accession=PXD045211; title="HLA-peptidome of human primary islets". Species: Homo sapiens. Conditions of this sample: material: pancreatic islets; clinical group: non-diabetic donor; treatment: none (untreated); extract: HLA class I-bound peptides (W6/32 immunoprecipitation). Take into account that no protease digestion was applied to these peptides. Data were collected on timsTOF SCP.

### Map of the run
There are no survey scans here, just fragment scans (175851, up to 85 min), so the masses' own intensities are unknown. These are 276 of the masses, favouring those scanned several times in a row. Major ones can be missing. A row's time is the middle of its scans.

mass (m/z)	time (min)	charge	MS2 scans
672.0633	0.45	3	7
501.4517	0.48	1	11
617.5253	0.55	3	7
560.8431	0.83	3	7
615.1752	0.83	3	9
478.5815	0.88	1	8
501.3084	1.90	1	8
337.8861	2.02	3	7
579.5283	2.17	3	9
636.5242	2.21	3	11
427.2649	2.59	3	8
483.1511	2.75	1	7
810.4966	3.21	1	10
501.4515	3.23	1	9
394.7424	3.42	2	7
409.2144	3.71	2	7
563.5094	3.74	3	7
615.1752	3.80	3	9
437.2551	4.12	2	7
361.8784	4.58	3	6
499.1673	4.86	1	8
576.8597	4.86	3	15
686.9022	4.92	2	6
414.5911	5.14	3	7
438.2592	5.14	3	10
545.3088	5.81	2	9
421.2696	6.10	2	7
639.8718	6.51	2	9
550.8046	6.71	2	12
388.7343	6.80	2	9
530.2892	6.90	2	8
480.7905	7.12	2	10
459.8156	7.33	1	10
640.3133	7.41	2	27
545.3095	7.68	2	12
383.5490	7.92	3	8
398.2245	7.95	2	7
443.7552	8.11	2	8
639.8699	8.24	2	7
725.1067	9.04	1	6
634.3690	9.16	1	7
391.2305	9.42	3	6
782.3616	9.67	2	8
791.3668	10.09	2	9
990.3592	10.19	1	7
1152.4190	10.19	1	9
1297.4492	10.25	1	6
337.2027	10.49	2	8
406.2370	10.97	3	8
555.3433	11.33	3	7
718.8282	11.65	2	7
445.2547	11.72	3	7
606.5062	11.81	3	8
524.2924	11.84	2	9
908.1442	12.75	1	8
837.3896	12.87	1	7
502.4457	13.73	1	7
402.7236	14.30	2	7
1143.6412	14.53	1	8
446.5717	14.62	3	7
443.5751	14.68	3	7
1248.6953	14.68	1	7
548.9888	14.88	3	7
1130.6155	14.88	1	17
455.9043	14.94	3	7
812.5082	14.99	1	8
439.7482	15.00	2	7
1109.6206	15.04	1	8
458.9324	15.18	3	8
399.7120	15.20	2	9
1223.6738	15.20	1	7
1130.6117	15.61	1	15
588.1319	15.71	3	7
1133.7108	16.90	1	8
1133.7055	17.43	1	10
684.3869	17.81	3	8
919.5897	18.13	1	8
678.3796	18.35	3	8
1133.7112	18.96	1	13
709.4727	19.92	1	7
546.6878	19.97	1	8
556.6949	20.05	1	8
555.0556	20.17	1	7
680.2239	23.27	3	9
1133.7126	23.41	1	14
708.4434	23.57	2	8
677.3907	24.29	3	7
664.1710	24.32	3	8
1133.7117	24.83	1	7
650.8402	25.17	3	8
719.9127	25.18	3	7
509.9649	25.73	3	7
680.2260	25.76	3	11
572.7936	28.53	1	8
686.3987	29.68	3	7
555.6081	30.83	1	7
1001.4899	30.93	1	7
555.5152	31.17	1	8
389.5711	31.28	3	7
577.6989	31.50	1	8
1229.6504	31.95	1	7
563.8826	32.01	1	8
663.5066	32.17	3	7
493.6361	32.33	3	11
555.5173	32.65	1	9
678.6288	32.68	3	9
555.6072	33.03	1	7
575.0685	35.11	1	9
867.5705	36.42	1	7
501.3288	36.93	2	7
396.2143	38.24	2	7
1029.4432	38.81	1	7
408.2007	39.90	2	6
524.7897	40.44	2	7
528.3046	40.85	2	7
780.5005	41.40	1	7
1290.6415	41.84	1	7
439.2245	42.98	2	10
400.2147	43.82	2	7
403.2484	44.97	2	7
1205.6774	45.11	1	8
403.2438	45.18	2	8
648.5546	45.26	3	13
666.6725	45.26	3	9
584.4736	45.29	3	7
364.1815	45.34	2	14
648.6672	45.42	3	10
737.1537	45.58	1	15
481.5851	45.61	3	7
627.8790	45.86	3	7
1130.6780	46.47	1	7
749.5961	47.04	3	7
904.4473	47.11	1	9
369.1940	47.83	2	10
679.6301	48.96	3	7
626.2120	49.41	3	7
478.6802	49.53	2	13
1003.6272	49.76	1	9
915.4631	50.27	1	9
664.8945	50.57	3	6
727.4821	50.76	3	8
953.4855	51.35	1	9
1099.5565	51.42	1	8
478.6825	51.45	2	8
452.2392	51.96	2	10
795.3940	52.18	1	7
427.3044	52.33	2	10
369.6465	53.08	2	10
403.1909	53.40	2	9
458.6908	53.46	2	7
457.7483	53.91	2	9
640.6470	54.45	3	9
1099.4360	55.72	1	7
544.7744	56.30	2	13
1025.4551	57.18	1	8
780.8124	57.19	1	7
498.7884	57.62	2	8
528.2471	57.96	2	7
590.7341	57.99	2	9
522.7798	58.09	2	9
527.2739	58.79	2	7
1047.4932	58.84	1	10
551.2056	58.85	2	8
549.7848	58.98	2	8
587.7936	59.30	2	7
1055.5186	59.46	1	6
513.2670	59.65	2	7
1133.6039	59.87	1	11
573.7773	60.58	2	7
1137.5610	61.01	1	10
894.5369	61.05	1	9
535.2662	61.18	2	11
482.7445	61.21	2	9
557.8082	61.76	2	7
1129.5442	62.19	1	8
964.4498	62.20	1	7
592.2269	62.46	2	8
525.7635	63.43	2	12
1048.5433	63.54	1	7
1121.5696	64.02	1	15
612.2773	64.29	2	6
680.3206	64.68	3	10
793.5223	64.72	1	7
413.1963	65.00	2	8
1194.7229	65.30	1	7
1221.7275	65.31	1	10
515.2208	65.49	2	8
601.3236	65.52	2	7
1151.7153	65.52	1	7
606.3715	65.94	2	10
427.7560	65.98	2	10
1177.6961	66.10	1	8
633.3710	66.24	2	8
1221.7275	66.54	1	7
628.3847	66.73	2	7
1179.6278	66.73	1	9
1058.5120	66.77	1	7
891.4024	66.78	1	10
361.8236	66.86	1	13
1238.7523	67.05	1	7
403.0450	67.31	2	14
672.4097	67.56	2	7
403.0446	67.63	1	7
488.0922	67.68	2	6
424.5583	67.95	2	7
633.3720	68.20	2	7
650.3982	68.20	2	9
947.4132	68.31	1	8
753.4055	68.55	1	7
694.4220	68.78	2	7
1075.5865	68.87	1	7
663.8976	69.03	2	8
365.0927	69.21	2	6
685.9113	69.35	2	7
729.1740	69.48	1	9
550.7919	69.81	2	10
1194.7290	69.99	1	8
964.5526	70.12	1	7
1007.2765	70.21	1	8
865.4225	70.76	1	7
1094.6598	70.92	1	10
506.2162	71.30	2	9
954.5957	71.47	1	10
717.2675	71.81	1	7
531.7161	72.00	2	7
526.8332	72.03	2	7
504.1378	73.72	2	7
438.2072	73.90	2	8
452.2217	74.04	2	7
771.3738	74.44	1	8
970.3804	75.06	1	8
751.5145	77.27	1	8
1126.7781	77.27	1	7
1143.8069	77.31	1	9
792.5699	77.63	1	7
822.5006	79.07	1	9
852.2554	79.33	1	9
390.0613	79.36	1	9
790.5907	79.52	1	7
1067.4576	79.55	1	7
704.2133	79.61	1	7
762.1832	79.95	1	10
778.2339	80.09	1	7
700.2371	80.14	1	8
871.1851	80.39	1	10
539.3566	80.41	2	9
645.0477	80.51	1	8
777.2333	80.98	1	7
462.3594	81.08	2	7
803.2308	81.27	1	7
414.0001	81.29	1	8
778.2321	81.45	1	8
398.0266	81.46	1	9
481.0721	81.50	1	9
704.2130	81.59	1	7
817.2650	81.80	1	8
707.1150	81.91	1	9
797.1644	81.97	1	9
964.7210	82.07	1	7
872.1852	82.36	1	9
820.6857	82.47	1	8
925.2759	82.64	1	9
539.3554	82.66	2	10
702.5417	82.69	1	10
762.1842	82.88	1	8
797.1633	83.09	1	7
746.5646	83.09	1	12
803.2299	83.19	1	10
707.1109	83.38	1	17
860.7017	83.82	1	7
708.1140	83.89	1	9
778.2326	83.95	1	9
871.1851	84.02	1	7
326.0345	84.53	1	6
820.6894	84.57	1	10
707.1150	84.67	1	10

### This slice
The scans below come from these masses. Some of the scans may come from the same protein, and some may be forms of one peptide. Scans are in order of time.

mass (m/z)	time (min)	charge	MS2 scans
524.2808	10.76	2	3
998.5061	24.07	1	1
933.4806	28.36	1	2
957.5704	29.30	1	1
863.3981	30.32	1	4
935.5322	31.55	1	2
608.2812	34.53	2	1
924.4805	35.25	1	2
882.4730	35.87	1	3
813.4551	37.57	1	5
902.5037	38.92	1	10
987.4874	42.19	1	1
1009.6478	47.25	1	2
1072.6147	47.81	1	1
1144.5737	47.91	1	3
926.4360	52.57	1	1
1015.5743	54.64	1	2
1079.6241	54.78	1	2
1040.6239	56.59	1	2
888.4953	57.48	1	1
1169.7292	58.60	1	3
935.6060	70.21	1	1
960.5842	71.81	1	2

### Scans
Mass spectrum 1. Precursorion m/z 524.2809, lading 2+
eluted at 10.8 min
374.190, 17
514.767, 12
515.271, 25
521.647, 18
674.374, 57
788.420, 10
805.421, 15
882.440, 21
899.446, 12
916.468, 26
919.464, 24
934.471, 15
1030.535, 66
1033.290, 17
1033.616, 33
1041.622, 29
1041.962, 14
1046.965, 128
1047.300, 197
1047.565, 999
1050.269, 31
Peaks accounted for: 374.190 -> b3; 674.374 -> y6; 805.421 -> y7; 899.446 -> b8-NH3; 916.468 -> b8; 919.464 -> y8; 1047.565 -> precursor
Potential peptides:
1) KNMPSKTEL - fairly high
Protein: Chromodomain-helicase-DNA-binding protein 4 (CHD4, Q14839)

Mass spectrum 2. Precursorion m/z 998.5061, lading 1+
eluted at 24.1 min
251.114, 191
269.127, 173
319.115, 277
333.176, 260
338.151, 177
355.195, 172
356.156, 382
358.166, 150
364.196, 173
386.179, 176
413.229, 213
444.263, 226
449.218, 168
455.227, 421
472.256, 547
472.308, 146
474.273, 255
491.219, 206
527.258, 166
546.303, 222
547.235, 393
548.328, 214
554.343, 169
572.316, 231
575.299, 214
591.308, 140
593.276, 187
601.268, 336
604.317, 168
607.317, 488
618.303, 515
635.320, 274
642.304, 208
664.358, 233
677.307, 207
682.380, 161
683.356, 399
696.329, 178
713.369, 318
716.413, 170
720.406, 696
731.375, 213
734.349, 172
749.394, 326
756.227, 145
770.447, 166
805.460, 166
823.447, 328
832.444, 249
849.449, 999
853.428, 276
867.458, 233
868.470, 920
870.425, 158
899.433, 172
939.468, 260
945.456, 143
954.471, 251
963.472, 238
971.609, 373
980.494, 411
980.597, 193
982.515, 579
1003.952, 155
Peaks accounted for: 251.114 -> y2; 364.196 -> y3; 444.263 -> a4; 449.218 -> int(ERY); 455.227 -> b4-NH3; 472.256 -> b4; 527.258 -> y4; 607.317 -> a5; 618.303 -> b5-NH3; 635.320 -> b5; 683.356 -> y5; 731.375 -> b6-NH3; 832.444 -> b7-NH3; 849.449 -> b7; 899.433 -> y7; 980.494 -> precursor-H2O
Potential peptides:
1) VSERYLTM - fairly high
Protein: Branched-chain-amino-acid aminotransferase, cytosolic (BCAT1, P54687)

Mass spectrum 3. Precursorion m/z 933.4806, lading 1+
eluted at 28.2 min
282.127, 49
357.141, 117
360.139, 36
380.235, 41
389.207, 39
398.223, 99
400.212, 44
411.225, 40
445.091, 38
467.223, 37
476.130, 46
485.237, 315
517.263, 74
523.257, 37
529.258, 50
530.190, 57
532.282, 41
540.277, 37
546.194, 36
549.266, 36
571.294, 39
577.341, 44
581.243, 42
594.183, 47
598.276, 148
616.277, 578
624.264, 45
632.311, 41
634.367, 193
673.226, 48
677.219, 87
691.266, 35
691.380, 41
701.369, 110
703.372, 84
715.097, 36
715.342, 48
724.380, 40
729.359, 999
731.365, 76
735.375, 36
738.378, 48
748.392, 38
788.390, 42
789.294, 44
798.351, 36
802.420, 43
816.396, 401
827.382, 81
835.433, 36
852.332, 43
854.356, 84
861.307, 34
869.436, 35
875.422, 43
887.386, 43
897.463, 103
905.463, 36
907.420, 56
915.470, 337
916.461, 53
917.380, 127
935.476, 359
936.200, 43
Peaks accounted for: 357.141 -> b4; 467.223 -> b5-H2O; 485.237 -> b5; 577.341 -> y5; 616.277 -> b6; 634.367 -> y6; 701.369 -> a7; 729.359 -> b7; 788.390 -> a8; 816.396 -> b8; 915.470 -> precursor-H2O; 916.461 -> precursor-H2O+i
Potential peptides:
1) SPDGKMISV - high
Protein: Hepatocyte nuclear factor 1-beta (HNF1B, P35680)

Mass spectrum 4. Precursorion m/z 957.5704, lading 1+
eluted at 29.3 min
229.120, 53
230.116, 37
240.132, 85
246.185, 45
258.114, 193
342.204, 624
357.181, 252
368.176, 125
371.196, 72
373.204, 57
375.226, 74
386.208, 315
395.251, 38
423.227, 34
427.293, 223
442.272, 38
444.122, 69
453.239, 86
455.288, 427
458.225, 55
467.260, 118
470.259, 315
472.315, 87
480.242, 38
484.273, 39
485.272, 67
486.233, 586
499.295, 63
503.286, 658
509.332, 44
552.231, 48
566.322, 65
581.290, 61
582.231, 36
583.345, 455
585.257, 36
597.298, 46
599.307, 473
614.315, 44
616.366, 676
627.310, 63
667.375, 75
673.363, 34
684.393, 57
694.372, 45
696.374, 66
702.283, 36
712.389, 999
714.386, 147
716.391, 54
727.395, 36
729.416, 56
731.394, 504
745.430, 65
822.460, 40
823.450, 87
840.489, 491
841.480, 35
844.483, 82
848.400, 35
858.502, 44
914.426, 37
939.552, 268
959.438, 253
Peaks accounted for: 229.120 -> int(ID); 230.116 -> int(QE-CO); 246.185 -> y2; 258.114 -> int(QE); 342.204 -> b3; 357.181 -> int(DIQ); 371.196 -> int(IQE); 375.226 -> y3; 386.208 -> int(QEK); 427.293 -> a4; 455.288 -> b4; 470.259 -> int(IDIQ); 485.272 -> y4-H2O; 499.295 -> int(IQEK); 503.286 -> y4; 566.322 -> b5-NH3; 583.345 -> b5; 616.366 -> y5; 684.393 -> a6; 694.372 -> b6-H2O; 712.389 -> b6; 731.394 -> y6; 823.450 -> b7-NH3; 840.489 -> b7; 841.480 -> b7+i; 844.483 -> y7; 939.552 -> precursor-H2O
Potential peptides:
1) IIDIQEKV - high
Protein: Nucleoprotein TPR (TPR, P12270)

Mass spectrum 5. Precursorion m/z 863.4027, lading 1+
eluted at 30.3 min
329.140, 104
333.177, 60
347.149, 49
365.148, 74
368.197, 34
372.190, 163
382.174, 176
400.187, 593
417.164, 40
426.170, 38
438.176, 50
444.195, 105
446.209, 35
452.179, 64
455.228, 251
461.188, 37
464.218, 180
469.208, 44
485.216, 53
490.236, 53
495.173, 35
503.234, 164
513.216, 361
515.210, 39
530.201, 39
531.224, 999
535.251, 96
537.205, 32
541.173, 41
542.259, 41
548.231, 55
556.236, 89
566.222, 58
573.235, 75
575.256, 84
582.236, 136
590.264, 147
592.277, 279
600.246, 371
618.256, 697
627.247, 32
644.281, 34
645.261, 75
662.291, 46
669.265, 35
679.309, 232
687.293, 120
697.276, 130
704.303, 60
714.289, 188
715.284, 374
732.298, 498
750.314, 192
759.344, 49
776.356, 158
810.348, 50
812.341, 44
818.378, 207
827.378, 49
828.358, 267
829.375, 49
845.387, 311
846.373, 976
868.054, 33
Peaks accounted for: 333.177 -> y3; 372.190 -> a5; 382.174 -> b5-H2O; 400.187 -> b5; 444.195 -> int(PSGAM); 446.209 -> y4-H2O; 464.218 -> y4; 503.234 -> a6; 513.216 -> b6-H2O; 531.224 -> b6; 535.251 -> y5; 575.256 -> y6-NH3; 590.264 -> a7; 592.277 -> y6; 600.246 -> b7-H2O; 618.256 -> b7; 679.309 -> y7; 704.303 -> a8; 714.289 -> b8-H2O; 732.298 -> b8; 776.356 -> y8; 845.387 -> precursor-H2O; 846.373 -> precursor-NH3
Potential peptides:
1) SPSGAMSNL - high
Protein: AT-rich interactive domain-containing protein 1B (ARID1B, Q8NFD5)

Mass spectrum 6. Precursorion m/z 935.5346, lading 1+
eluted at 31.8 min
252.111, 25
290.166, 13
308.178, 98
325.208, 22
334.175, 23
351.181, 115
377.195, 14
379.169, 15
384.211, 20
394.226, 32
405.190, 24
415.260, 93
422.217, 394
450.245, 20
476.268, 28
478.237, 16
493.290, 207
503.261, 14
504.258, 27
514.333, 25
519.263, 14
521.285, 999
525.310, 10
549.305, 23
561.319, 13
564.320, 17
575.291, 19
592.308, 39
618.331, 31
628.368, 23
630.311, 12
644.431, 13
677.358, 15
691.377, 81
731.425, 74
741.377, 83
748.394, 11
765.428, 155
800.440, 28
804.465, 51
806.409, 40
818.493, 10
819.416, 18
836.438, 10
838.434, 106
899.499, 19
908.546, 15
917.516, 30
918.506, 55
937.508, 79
Peaks accounted for: 252.111 -> int(HN); 308.178 -> b3; 351.181 -> int(VHN); 394.226 -> a4; 405.190 -> b4-NH3; 415.260 -> y4; 422.217 -> b4; 450.245 -> int(VHNV); 493.290 -> a5; 504.258 -> b5-NH3; 514.333 -> y5; 521.285 -> b5; 618.331 -> b6; 628.368 -> y6; 731.425 -> b7; 748.394 -> y7-NH3; 765.428 -> y7; 800.440 -> b8-H2O; 917.516 -> precursor-H2O; 918.506 -> precursor-NH3
Potential peptides:
1) AVHNVPLSV - high
Protein: Sulfiredoxin-1 (SRXN1, Q9BYN0)

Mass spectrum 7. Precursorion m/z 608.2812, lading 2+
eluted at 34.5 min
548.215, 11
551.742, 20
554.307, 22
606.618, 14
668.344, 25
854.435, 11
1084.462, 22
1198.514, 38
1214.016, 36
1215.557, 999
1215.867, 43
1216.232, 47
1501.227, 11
Peaks accounted for: 548.215 -> b4; 554.307 -> y4; 668.344 -> y5; 854.435 -> y6; 1084.462 -> b8; 1215.557 -> precursor
Potential peptides:
1) (-17.03)-QSYWNHREL - fairly high
Protein: Chromodomain-helicase-DNA-binding protein 4 (CHD4, Q14839)

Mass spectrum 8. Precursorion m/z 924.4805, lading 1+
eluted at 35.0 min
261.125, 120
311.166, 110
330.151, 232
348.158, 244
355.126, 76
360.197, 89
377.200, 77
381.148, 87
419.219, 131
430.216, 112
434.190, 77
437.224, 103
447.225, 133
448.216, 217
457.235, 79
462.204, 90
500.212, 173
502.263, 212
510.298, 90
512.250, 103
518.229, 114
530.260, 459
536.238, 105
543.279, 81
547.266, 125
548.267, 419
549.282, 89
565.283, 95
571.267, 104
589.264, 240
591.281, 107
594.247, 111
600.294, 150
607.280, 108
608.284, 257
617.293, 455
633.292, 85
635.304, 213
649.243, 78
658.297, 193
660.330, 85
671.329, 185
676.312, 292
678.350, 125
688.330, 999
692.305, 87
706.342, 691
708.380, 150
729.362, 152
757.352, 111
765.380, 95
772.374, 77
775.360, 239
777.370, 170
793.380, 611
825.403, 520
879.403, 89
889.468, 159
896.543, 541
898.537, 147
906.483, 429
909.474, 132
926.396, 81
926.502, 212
Peaks accounted for: 261.125 -> int(PY); 330.151 -> int(PYS-H2O); 348.158 -> int(PYS); 360.197 -> b3; 377.200 -> y4; 447.225 -> b4; 530.260 -> b5-H2O; 536.238 -> int(PYSTS); 547.266 -> y6-H2O; 548.267 -> b5; 565.283 -> y6; 607.280 -> int(PYSTSA); 617.293 -> b6-H2O; 635.304 -> b6; 678.350 -> a7; 688.330 -> b7-H2O; 706.342 -> b7; 765.380 -> a8; 775.360 -> b8-H2O; 793.380 -> b8; 825.403 -> y8
Potential peptides:
1) VPYSTSASL - high
Protein: Branched-chain-amino-acid aminotransferase, cytosolic (BCAT1, P54687)

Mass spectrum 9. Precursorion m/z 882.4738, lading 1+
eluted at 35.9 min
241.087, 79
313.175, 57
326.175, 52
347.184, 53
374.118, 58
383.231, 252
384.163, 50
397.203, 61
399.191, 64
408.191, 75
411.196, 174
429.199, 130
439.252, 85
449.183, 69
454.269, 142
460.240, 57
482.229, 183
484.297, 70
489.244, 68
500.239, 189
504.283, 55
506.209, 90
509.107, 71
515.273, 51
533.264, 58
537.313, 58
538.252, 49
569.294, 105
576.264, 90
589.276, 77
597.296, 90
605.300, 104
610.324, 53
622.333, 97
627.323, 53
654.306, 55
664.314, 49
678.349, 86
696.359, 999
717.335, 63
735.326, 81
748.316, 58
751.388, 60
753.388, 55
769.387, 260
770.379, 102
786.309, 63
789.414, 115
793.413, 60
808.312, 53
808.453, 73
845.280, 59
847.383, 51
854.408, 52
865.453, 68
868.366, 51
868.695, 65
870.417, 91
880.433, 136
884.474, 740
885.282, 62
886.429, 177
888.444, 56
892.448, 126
Peaks accounted for: 383.231 -> y4; 429.199 -> b4; 454.269 -> y5; 482.229 -> b5-H2O; 500.239 -> b5; 569.294 -> a6; 597.296 -> b6; 678.349 -> b7-H2O; 696.359 -> b7; 793.413 -> b8
Potential peptides:
1) ELGEAPVPA - high
Protein: Splicing factor 1 (SF1, Q15637)

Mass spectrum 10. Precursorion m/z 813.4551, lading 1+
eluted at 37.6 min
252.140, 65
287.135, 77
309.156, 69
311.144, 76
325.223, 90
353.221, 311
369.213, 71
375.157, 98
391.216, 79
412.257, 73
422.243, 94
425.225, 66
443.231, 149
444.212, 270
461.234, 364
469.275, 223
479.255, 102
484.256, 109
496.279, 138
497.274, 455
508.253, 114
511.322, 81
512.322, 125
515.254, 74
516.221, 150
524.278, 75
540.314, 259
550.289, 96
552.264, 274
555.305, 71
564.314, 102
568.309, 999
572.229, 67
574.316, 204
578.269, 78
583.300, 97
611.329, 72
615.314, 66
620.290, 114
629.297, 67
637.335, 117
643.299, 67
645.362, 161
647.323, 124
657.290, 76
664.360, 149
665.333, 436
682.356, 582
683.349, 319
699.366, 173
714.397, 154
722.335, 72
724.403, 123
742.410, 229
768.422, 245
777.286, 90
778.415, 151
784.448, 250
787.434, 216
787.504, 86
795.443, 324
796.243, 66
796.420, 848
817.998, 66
Peaks accounted for: 325.223 -> a4; 353.221 -> b4; 369.213 -> int(PALS); 422.243 -> b5-H2O; 443.231 -> y5-H2O; 444.212 -> y5-NH3; 461.234 -> y5; 469.275 -> a6; 479.255 -> b6-H2O; 497.274 -> b6; 540.314 -> a7; 550.289 -> b7-H2O; 568.309 -> b7; 574.316 -> y6; 645.362 -> y7; 664.360 -> b8-H2O; 665.333 -> b8-NH3; 682.356 -> b8; 683.349 -> b8+i; 724.403 -> y8-H2O; 742.410 -> y8; 795.443 -> precursor-H2O; 796.420 -> precursor-NH3
Potential peptides:
1) APALSGANL - high
Protein: Serine/arginine repetitive matrix protein 2 (SRRM2, Q9UQ35)

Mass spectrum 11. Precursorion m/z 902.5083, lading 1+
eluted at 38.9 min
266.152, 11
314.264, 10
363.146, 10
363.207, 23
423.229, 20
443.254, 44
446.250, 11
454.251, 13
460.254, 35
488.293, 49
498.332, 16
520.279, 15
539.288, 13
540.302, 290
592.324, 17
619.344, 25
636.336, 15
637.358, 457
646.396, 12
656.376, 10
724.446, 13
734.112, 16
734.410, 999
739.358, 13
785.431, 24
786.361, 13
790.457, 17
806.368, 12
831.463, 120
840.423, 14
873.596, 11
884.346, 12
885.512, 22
Peaks accounted for: 266.152 -> b3; 363.207 -> b4; 423.229 -> int(PPVE); 443.254 -> y4; 460.254 -> b5; 488.293 -> int(PPPPV); 520.279 -> int(PPPVE); 539.288 -> b6-H2O; 540.302 -> y5; 619.344 -> y6-H2O; 637.358 -> y6; 656.376 -> b7; 734.410 -> y7; 785.431 -> b8; 831.463 -> y8
Potential peptides:
1) APPPPPVEV - high
Protein: Chromodomain-helicase-DNA-binding protein 4 (CHD4, Q14839)

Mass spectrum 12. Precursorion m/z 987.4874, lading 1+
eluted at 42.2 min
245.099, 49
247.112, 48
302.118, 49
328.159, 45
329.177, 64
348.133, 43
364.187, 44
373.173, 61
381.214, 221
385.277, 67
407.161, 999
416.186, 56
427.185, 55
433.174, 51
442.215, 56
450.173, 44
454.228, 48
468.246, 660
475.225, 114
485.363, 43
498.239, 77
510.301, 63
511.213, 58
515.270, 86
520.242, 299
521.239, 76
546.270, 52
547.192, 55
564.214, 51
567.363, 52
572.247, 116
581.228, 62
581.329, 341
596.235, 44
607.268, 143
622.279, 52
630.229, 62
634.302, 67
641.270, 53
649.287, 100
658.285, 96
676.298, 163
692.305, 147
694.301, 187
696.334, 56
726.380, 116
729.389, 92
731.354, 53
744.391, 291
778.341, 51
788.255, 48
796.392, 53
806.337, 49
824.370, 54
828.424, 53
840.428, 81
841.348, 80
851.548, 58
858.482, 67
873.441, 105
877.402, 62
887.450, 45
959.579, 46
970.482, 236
Peaks accounted for: 364.187 -> int(YLS); 381.214 -> y3; 407.161 -> b3; 468.246 -> y4; 520.242 -> b4; 521.239 -> b4+i; 581.329 -> y5; 607.268 -> b5; 676.298 -> b6-H2O; 694.301 -> b6; 726.380 -> y6-H2O; 744.391 -> y6; 873.441 -> y7
Potential peptides:
1) NEYLSSFK - high
Protein: Chromodomain-helicase-DNA-binding protein 4 (CHD4, Q14839) (or a close relative)

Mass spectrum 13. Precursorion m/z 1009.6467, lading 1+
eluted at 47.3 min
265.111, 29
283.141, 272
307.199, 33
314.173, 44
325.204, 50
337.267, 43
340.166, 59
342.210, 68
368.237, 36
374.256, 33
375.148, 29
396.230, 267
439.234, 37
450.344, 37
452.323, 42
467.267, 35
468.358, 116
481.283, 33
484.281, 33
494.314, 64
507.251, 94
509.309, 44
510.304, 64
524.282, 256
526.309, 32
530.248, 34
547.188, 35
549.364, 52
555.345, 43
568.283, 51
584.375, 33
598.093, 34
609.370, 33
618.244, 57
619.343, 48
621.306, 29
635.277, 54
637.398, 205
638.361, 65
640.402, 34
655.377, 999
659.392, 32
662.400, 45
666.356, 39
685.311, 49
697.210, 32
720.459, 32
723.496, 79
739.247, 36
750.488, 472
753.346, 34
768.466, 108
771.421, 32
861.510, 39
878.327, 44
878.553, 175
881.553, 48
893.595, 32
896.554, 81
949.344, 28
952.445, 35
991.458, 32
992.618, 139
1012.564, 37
Peaks accounted for: 283.141 -> int(PNA); 396.230 -> int(IPNA); 452.323 -> b4; 524.282 -> int(PNAIQ); 637.398 -> b6; 638.361 -> y6-NH3; 655.377 -> y6; 750.488 -> b7; 768.466 -> y7; 861.510 -> b8-NH3; 878.553 -> b8; 881.553 -> y8; 992.618 -> precursor-NH3
Potential peptides:
1) KLIPNAIQI - high
Protein: Protein Aster-A (GRAMD1A, Q96CP6)

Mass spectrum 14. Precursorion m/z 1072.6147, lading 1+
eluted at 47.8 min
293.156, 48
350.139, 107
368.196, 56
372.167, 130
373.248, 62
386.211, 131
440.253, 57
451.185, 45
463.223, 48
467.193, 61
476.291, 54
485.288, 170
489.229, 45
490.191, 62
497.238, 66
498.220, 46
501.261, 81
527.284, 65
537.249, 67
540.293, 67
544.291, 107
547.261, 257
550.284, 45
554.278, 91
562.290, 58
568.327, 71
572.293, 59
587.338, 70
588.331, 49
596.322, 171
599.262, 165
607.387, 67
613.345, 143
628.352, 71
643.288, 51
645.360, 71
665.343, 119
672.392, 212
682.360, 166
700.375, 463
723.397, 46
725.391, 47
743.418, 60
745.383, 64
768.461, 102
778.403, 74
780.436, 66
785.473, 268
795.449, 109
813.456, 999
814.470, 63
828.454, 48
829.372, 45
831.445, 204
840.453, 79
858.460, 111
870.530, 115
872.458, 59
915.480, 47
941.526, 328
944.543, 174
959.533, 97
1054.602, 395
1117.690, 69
Peaks accounted for: 372.167 -> int(WGQ); 373.248 -> y3; 386.211 -> int(GQSI); 485.288 -> b4; 588.331 -> y5; 596.322 -> b5-NH3; 613.345 -> b5; 628.352 -> y6-NH3; 645.360 -> y6; 672.392 -> a6; 682.360 -> b6-H2O; 700.375 -> b6; 785.473 -> a7; 795.449 -> b7-H2O; 813.456 -> b7; 814.470 -> b7+i; 831.445 -> y7; 941.526 -> b8; 944.543 -> y8; 1054.602 -> precursor-H2O
Potential peptides:
1) KLWGQSIQL - high
Protein: Transcriptional protein SWT1 (SWT1, Q5T5J6)

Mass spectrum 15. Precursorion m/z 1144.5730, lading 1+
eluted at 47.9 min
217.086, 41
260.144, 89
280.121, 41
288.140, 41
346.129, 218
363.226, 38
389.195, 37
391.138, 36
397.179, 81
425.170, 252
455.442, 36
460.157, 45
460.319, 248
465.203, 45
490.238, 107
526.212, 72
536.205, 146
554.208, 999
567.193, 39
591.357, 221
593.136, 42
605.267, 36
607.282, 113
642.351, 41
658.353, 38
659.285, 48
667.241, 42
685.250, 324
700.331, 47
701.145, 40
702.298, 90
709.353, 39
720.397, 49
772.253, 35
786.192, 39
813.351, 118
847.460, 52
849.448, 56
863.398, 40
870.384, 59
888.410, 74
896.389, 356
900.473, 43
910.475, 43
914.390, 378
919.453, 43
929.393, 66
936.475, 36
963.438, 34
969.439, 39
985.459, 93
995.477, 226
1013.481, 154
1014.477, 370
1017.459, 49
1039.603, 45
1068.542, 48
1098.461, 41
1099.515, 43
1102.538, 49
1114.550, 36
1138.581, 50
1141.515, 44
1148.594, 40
Peaks accounted for: 217.086 -> int(SE); 260.144 -> int(MK); 346.129 -> int(SEE); 397.179 -> a4; 425.170 -> b4; 460.319 -> y4; 490.238 -> int(EMKT); 526.212 -> a5; 536.205 -> b5-H2O; 554.208 -> b5; 591.357 -> y5; 667.241 -> b6-H2O; 685.250 -> b6; 720.397 -> y6; 813.351 -> b7; 849.448 -> y7; 896.389 -> b8-H2O; 914.390 -> b8; 919.453 -> y8-NH3; 936.475 -> y8; 985.459 -> a9; 995.477 -> b9-H2O; 1013.481 -> b9
Potential peptides:
1) (-17.03)-QPSEEMKTVL - high
Protein: TBC1 domain family member 5 (TBC1D5, Q92609)

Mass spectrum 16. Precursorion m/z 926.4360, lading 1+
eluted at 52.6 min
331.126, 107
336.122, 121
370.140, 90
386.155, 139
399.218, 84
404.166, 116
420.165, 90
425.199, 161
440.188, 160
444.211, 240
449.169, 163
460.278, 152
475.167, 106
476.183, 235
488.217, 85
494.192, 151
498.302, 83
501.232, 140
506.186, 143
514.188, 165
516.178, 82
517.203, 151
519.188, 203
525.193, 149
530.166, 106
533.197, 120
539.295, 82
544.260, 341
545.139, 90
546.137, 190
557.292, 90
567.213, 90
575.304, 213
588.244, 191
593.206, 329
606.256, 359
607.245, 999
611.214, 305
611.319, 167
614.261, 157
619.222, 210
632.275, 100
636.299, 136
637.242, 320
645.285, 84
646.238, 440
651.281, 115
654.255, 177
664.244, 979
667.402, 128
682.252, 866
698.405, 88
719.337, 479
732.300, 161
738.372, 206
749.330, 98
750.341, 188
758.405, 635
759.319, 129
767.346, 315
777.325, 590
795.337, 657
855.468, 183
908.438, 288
Peaks accounted for: 331.126 -> int(DGSA); 336.122 -> int(YDG); 460.278 -> y5; 557.292 -> y6-H2O; 575.304 -> y6; 593.206 -> b6-H2O; 611.214 -> b6; 654.255 -> a7; 664.244 -> b7-H2O; 682.252 -> b7; 738.372 -> y7; 767.346 -> a8; 777.325 -> b8-H2O; 795.337 -> b8
Potential peptides:
1) GMYDGSALI - high
Protein: Chromodomain-helicase-DNA-binding protein 4 (CHD4, Q14839)

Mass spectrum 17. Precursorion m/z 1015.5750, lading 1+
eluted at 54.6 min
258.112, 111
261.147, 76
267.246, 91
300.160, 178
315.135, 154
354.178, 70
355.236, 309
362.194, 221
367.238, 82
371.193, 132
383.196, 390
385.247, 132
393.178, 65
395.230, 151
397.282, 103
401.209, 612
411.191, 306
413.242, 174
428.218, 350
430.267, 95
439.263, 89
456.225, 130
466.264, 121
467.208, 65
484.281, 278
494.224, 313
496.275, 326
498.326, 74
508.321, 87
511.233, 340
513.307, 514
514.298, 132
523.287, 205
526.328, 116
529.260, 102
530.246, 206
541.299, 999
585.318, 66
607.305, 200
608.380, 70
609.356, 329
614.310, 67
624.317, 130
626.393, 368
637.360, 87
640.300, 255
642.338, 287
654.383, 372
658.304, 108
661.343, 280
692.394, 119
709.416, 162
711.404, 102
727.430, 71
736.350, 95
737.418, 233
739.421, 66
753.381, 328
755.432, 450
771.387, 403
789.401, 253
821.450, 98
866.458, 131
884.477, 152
Peaks accounted for: 261.147 -> y2; 300.160 -> int(EGL); 315.135 -> int(QEG); 355.236 -> b3; 362.194 -> y3; 371.193 -> int(LQE); 401.209 -> int(EGLT); 428.218 -> int(LQEG); 466.264 -> b4-H2O; 484.281 -> b4; 513.307 -> a5; 523.287 -> b5-H2O; 541.299 -> b5; 626.393 -> a6; 637.360 -> b6-NH3; 654.383 -> b6; 661.343 -> y6; 727.430 -> a7; 737.418 -> b7-H2O; 755.432 -> b7; 771.387 -> y7-H2O; 789.401 -> y7; 866.458 -> b8-H2O; 884.477 -> b8
Potential peptides:
1) LLQEGLTEL - high
Protein: Conserved oligomeric Golgi complex subunit 4 (COG4, Q9H9E3)

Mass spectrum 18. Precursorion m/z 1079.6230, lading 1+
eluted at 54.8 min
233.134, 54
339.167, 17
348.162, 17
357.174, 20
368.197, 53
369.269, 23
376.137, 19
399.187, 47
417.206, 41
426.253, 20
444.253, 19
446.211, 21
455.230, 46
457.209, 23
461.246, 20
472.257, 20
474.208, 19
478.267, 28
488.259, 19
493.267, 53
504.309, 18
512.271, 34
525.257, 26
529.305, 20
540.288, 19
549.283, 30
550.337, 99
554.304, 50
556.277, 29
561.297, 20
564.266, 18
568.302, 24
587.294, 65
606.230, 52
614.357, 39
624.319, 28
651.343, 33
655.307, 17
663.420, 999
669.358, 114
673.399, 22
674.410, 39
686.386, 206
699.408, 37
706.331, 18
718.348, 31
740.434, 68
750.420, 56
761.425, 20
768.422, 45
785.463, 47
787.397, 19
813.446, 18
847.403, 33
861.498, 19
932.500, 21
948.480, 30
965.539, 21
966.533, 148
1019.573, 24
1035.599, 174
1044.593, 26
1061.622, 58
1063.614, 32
Peaks accounted for: 399.187 -> b4-H2O; 417.206 -> b4; 472.257 -> int(SDLR); 512.271 -> b5-H2O; 550.337 -> y4; 663.420 -> y5; 669.358 -> b6-NH3; 686.386 -> b6; 761.425 -> y6-NH3; 768.422 -> b7-NH3; 785.463 -> b7; 1061.622 -> precursor-H2O
Potential peptides:
1) TLSDLRVYL - high
Protein: Sulfiredoxin-1 (SRXN1, Q9BYN0)

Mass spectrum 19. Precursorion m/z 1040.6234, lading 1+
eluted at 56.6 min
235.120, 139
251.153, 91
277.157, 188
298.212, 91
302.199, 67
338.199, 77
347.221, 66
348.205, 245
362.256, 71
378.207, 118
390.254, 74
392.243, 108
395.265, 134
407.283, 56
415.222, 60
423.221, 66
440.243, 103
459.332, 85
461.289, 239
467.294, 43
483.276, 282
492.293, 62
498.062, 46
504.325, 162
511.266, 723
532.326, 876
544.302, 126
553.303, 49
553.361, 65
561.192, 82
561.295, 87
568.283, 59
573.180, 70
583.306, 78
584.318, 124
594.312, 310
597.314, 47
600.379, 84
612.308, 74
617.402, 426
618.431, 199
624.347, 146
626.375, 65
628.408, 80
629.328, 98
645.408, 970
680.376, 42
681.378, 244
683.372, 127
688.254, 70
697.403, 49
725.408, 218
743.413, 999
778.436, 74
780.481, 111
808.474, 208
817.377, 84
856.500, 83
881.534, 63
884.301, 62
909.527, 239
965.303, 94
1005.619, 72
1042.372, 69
Peaks accounted for: 298.212 -> b3; 348.205 -> int(LPH); 378.207 -> y3-H2O; 395.265 -> b4; 461.289 -> int(LLPH); 504.325 -> a5; 511.266 -> int(PHLY); 532.326 -> b5; 612.308 -> int(PHLYT); 645.408 -> b6; 725.408 -> y6-H2O; 743.413 -> y6; 780.481 -> a7; 808.474 -> b7; 856.500 -> y7; 881.534 -> a8; 909.527 -> b8
Potential peptides:
1) ALLPHLYTL - high
Protein: Lysosomal alpha-glucosidase (GAA, P10253)

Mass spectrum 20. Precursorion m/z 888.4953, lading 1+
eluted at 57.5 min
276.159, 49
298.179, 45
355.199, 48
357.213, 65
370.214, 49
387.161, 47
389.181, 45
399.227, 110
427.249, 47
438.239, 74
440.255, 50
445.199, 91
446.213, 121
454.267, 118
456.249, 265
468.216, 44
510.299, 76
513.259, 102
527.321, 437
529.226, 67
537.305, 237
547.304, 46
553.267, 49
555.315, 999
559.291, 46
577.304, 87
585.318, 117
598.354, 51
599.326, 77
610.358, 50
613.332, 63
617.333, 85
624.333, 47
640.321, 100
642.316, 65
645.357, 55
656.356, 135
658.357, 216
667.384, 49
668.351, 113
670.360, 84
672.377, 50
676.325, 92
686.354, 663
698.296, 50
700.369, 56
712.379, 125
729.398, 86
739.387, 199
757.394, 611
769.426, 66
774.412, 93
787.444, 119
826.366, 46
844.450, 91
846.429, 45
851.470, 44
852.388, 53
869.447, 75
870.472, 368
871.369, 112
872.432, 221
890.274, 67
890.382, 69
Peaks accounted for: 298.179 -> int(PLS); 355.199 -> int(PLSG); 357.213 -> int(LSGV); 399.227 -> b4; 438.239 -> b5-H2O; 454.267 -> int(PLSGV); 456.249 -> b5; 527.321 -> a6; 537.305 -> b6-H2O; 555.315 -> b6; 559.291 -> y6-H2O; 577.304 -> y6; 585.318 -> int(PLSGVM); 658.357 -> a7; 668.351 -> b7-H2O; 672.377 -> y7-H2O; 686.354 -> b7; 729.398 -> a8; 739.387 -> b8-H2O; 757.394 -> b8; 769.426 -> y8-H2O; 787.444 -> y8; 870.472 -> precursor-H2O
Potential peptides:
1) TPLSGVMAI - high
Protein: Hepatocyte nuclear factor 1-beta (HNF1B, P35680)

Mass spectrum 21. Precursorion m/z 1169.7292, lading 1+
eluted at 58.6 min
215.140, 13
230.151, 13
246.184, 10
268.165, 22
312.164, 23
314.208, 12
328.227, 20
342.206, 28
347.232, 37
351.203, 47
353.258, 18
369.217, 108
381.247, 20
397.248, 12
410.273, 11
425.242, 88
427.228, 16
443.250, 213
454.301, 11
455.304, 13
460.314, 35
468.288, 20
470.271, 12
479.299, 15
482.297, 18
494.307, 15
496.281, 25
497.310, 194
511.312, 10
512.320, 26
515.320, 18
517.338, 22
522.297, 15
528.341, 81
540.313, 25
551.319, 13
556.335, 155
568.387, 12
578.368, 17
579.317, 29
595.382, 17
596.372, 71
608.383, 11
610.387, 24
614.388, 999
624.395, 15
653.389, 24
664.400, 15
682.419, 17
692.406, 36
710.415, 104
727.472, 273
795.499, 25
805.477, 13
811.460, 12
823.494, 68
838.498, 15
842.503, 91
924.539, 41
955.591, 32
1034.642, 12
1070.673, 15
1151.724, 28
Peaks accounted for: 215.140 -> b2; 230.151 -> int(TK); 246.184 -> y2; 268.165 -> int(LPG); 328.227 -> b3; 342.206 -> int(LID); 347.232 -> y3; 369.217 -> int(PGIT); 381.247 -> int(LPGI); 443.250 -> b4; 460.314 -> y4; 497.310 -> int(PGITK); 517.338 -> y5; 528.341 -> a5; 556.335 -> b5; 596.372 -> y6-H2O; 614.388 -> y6; 653.389 -> b6; 682.419 -> a7; 692.406 -> b7-H2O; 710.415 -> b7; 727.472 -> y7; 795.499 -> a8; 805.477 -> b8-H2O; 823.494 -> b8; 842.503 -> y8; 924.539 -> b9; 955.591 -> y9; 1034.642 -> b10-H2O; 1151.724 -> precursor-H2O
Potential peptides:
1) TLIDLPGITKV - high
Protein: Dynamin-2 (DNM2, P50570) (or a close relative)

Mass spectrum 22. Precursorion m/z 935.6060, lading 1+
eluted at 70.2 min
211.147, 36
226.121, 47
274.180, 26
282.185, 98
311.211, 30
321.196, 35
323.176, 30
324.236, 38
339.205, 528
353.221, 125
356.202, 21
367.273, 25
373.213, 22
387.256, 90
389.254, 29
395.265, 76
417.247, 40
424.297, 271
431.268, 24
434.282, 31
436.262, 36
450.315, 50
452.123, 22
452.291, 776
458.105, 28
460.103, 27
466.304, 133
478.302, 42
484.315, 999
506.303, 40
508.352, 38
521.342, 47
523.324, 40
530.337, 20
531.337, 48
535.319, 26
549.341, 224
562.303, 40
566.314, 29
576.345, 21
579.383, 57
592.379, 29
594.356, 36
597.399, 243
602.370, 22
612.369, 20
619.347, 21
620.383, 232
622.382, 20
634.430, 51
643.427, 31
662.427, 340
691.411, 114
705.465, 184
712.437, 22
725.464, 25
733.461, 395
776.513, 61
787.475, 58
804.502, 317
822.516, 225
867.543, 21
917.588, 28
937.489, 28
Peaks accounted for: 211.147 -> b2; 226.121 -> int(PQ); 274.180 -> y3; 282.185 -> int(PLA); 311.211 -> a3; 339.205 -> b3; 353.221 -> int(PLAA); 387.256 -> y4; 395.265 -> int(LPLA); 424.297 -> a4; 434.282 -> b4-H2O; 436.262 -> int(PQLP); 452.291 -> b4; 484.315 -> y5; 521.342 -> a5; 531.337 -> b5-H2O; 549.341 -> b5; 597.399 -> y6; 620.383 -> int(PQLPLA); 634.430 -> a6; 662.427 -> b6; 705.465 -> a7; 725.464 -> y7; 733.461 -> b7; 776.513 -> a8; 787.475 -> b8-NH3; 804.502 -> b8; 822.516 -> y8; 917.588 -> precursor-H2O
Potential peptides:
1) LPQLPLAAL - high
Protein: 40-kDa huntingtin-associated protein (F8A1, P23610)

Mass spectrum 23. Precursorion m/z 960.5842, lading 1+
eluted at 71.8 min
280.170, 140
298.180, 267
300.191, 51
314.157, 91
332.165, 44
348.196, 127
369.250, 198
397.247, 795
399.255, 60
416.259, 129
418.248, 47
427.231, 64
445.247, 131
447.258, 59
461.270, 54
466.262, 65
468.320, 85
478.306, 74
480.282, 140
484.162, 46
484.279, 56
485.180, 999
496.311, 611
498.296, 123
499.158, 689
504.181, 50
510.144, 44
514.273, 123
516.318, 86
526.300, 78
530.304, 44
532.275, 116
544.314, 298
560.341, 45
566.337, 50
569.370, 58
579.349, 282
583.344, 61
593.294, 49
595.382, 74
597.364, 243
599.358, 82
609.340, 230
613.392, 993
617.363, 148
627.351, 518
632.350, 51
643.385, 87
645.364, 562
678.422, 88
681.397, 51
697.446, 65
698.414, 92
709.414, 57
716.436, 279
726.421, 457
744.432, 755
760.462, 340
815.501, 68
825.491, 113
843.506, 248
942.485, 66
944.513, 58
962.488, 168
Peaks accounted for: 348.196 -> b3; 397.247 -> int(IVPS); 461.270 -> b4; 560.341 -> b5; 595.382 -> y6-H2O; 613.392 -> y6; 716.436 -> a7; 726.421 -> b7-H2O; 744.432 -> b7; 760.462 -> y7; 815.501 -> a8; 825.491 -> b8-H2O; 843.506 -> b8
Potential peptides:
1) SLFIVPSVV - high
Protein: Krev interaction trapped protein 1 (KRIT1, O00522)

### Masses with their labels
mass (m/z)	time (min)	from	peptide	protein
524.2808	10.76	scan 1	KNMPSKTEL	CHD4
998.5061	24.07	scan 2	VSERYLTM	BCAT1
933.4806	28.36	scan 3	SPDGKMISV	HNF1B
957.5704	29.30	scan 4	IIDIQEKV	TPR
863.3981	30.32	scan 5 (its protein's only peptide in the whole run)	SPSGAMSNL	ARID1B (rests on one peptide)
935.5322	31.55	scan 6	AVHNVPLSV	SRXN1
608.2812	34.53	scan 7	(-17.03)-QSYWNHREL	CHD4
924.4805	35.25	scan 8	VPYSTSASL	BCAT1
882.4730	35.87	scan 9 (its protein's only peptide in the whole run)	ELGEAPVPA	SF1 (rests on one peptide)
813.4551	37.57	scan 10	APALSGANL	SRRM2
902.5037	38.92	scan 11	APPPPPVEV	CHD4
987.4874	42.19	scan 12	NEYLSSFK	CHD4 (or a close relative)
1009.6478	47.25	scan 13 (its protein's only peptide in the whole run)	KLIPNAIQI	GRAMD1A (rests on one peptide)
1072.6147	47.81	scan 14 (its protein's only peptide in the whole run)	KLWGQSIQL	SWT1 (rests on one peptide)
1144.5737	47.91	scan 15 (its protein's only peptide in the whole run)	(-17.03)-QPSEEMKTVL	TBC1D5 (rests on one peptide)
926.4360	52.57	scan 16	GMYDGSALI	CHD4
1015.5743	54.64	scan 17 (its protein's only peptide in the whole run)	LLQEGLTEL	COG4 (rests on one peptide)
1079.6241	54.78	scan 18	TLSDLRVYL	SRXN1
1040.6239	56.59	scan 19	ALLPHLYTL	GAA
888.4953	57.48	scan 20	TPLSGVMAI	HNF1B
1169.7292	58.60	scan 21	TLIDLPGITKV	DNM2 (or a close relative)
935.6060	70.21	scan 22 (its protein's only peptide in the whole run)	LPQLPLAAL	F8A1 (rests on one peptide)
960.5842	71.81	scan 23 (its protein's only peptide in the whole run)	SLFIVPSVV	KRIT1 (rests on one peptide)

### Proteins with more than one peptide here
- Scans 1, 7, 11, 12 and 16: 5 peptides of Chromodomain-helicase-DNA-binding protein 4 (CHD4, Q14839). These scans cover residues 247-255, 669-677, 964-972, 1038-1046 and 1274-1281 of its 1912 residues. 1 of the peptides could also come from a close relative.
- Scans 2 and 8: 2 peptides of Branched-chain-amino-acid aminotransferase, cytosolic (BCAT1, P54687). These scans cover residues 152-160 and 306-313 of its 386 residues.
- Scans 3 and 20: 2 peptides of Hepatocyte nuclear factor 1-beta (HNF1B, P35680). These scans cover residues 397-405 and 436-444 of its 557 residues.
- Scans 6 and 18: 2 peptides of Sulfiredoxin-1 (SRXN1, Q9BYN0). These scans cover residues 40-48 and 121-129 of its 137 residues.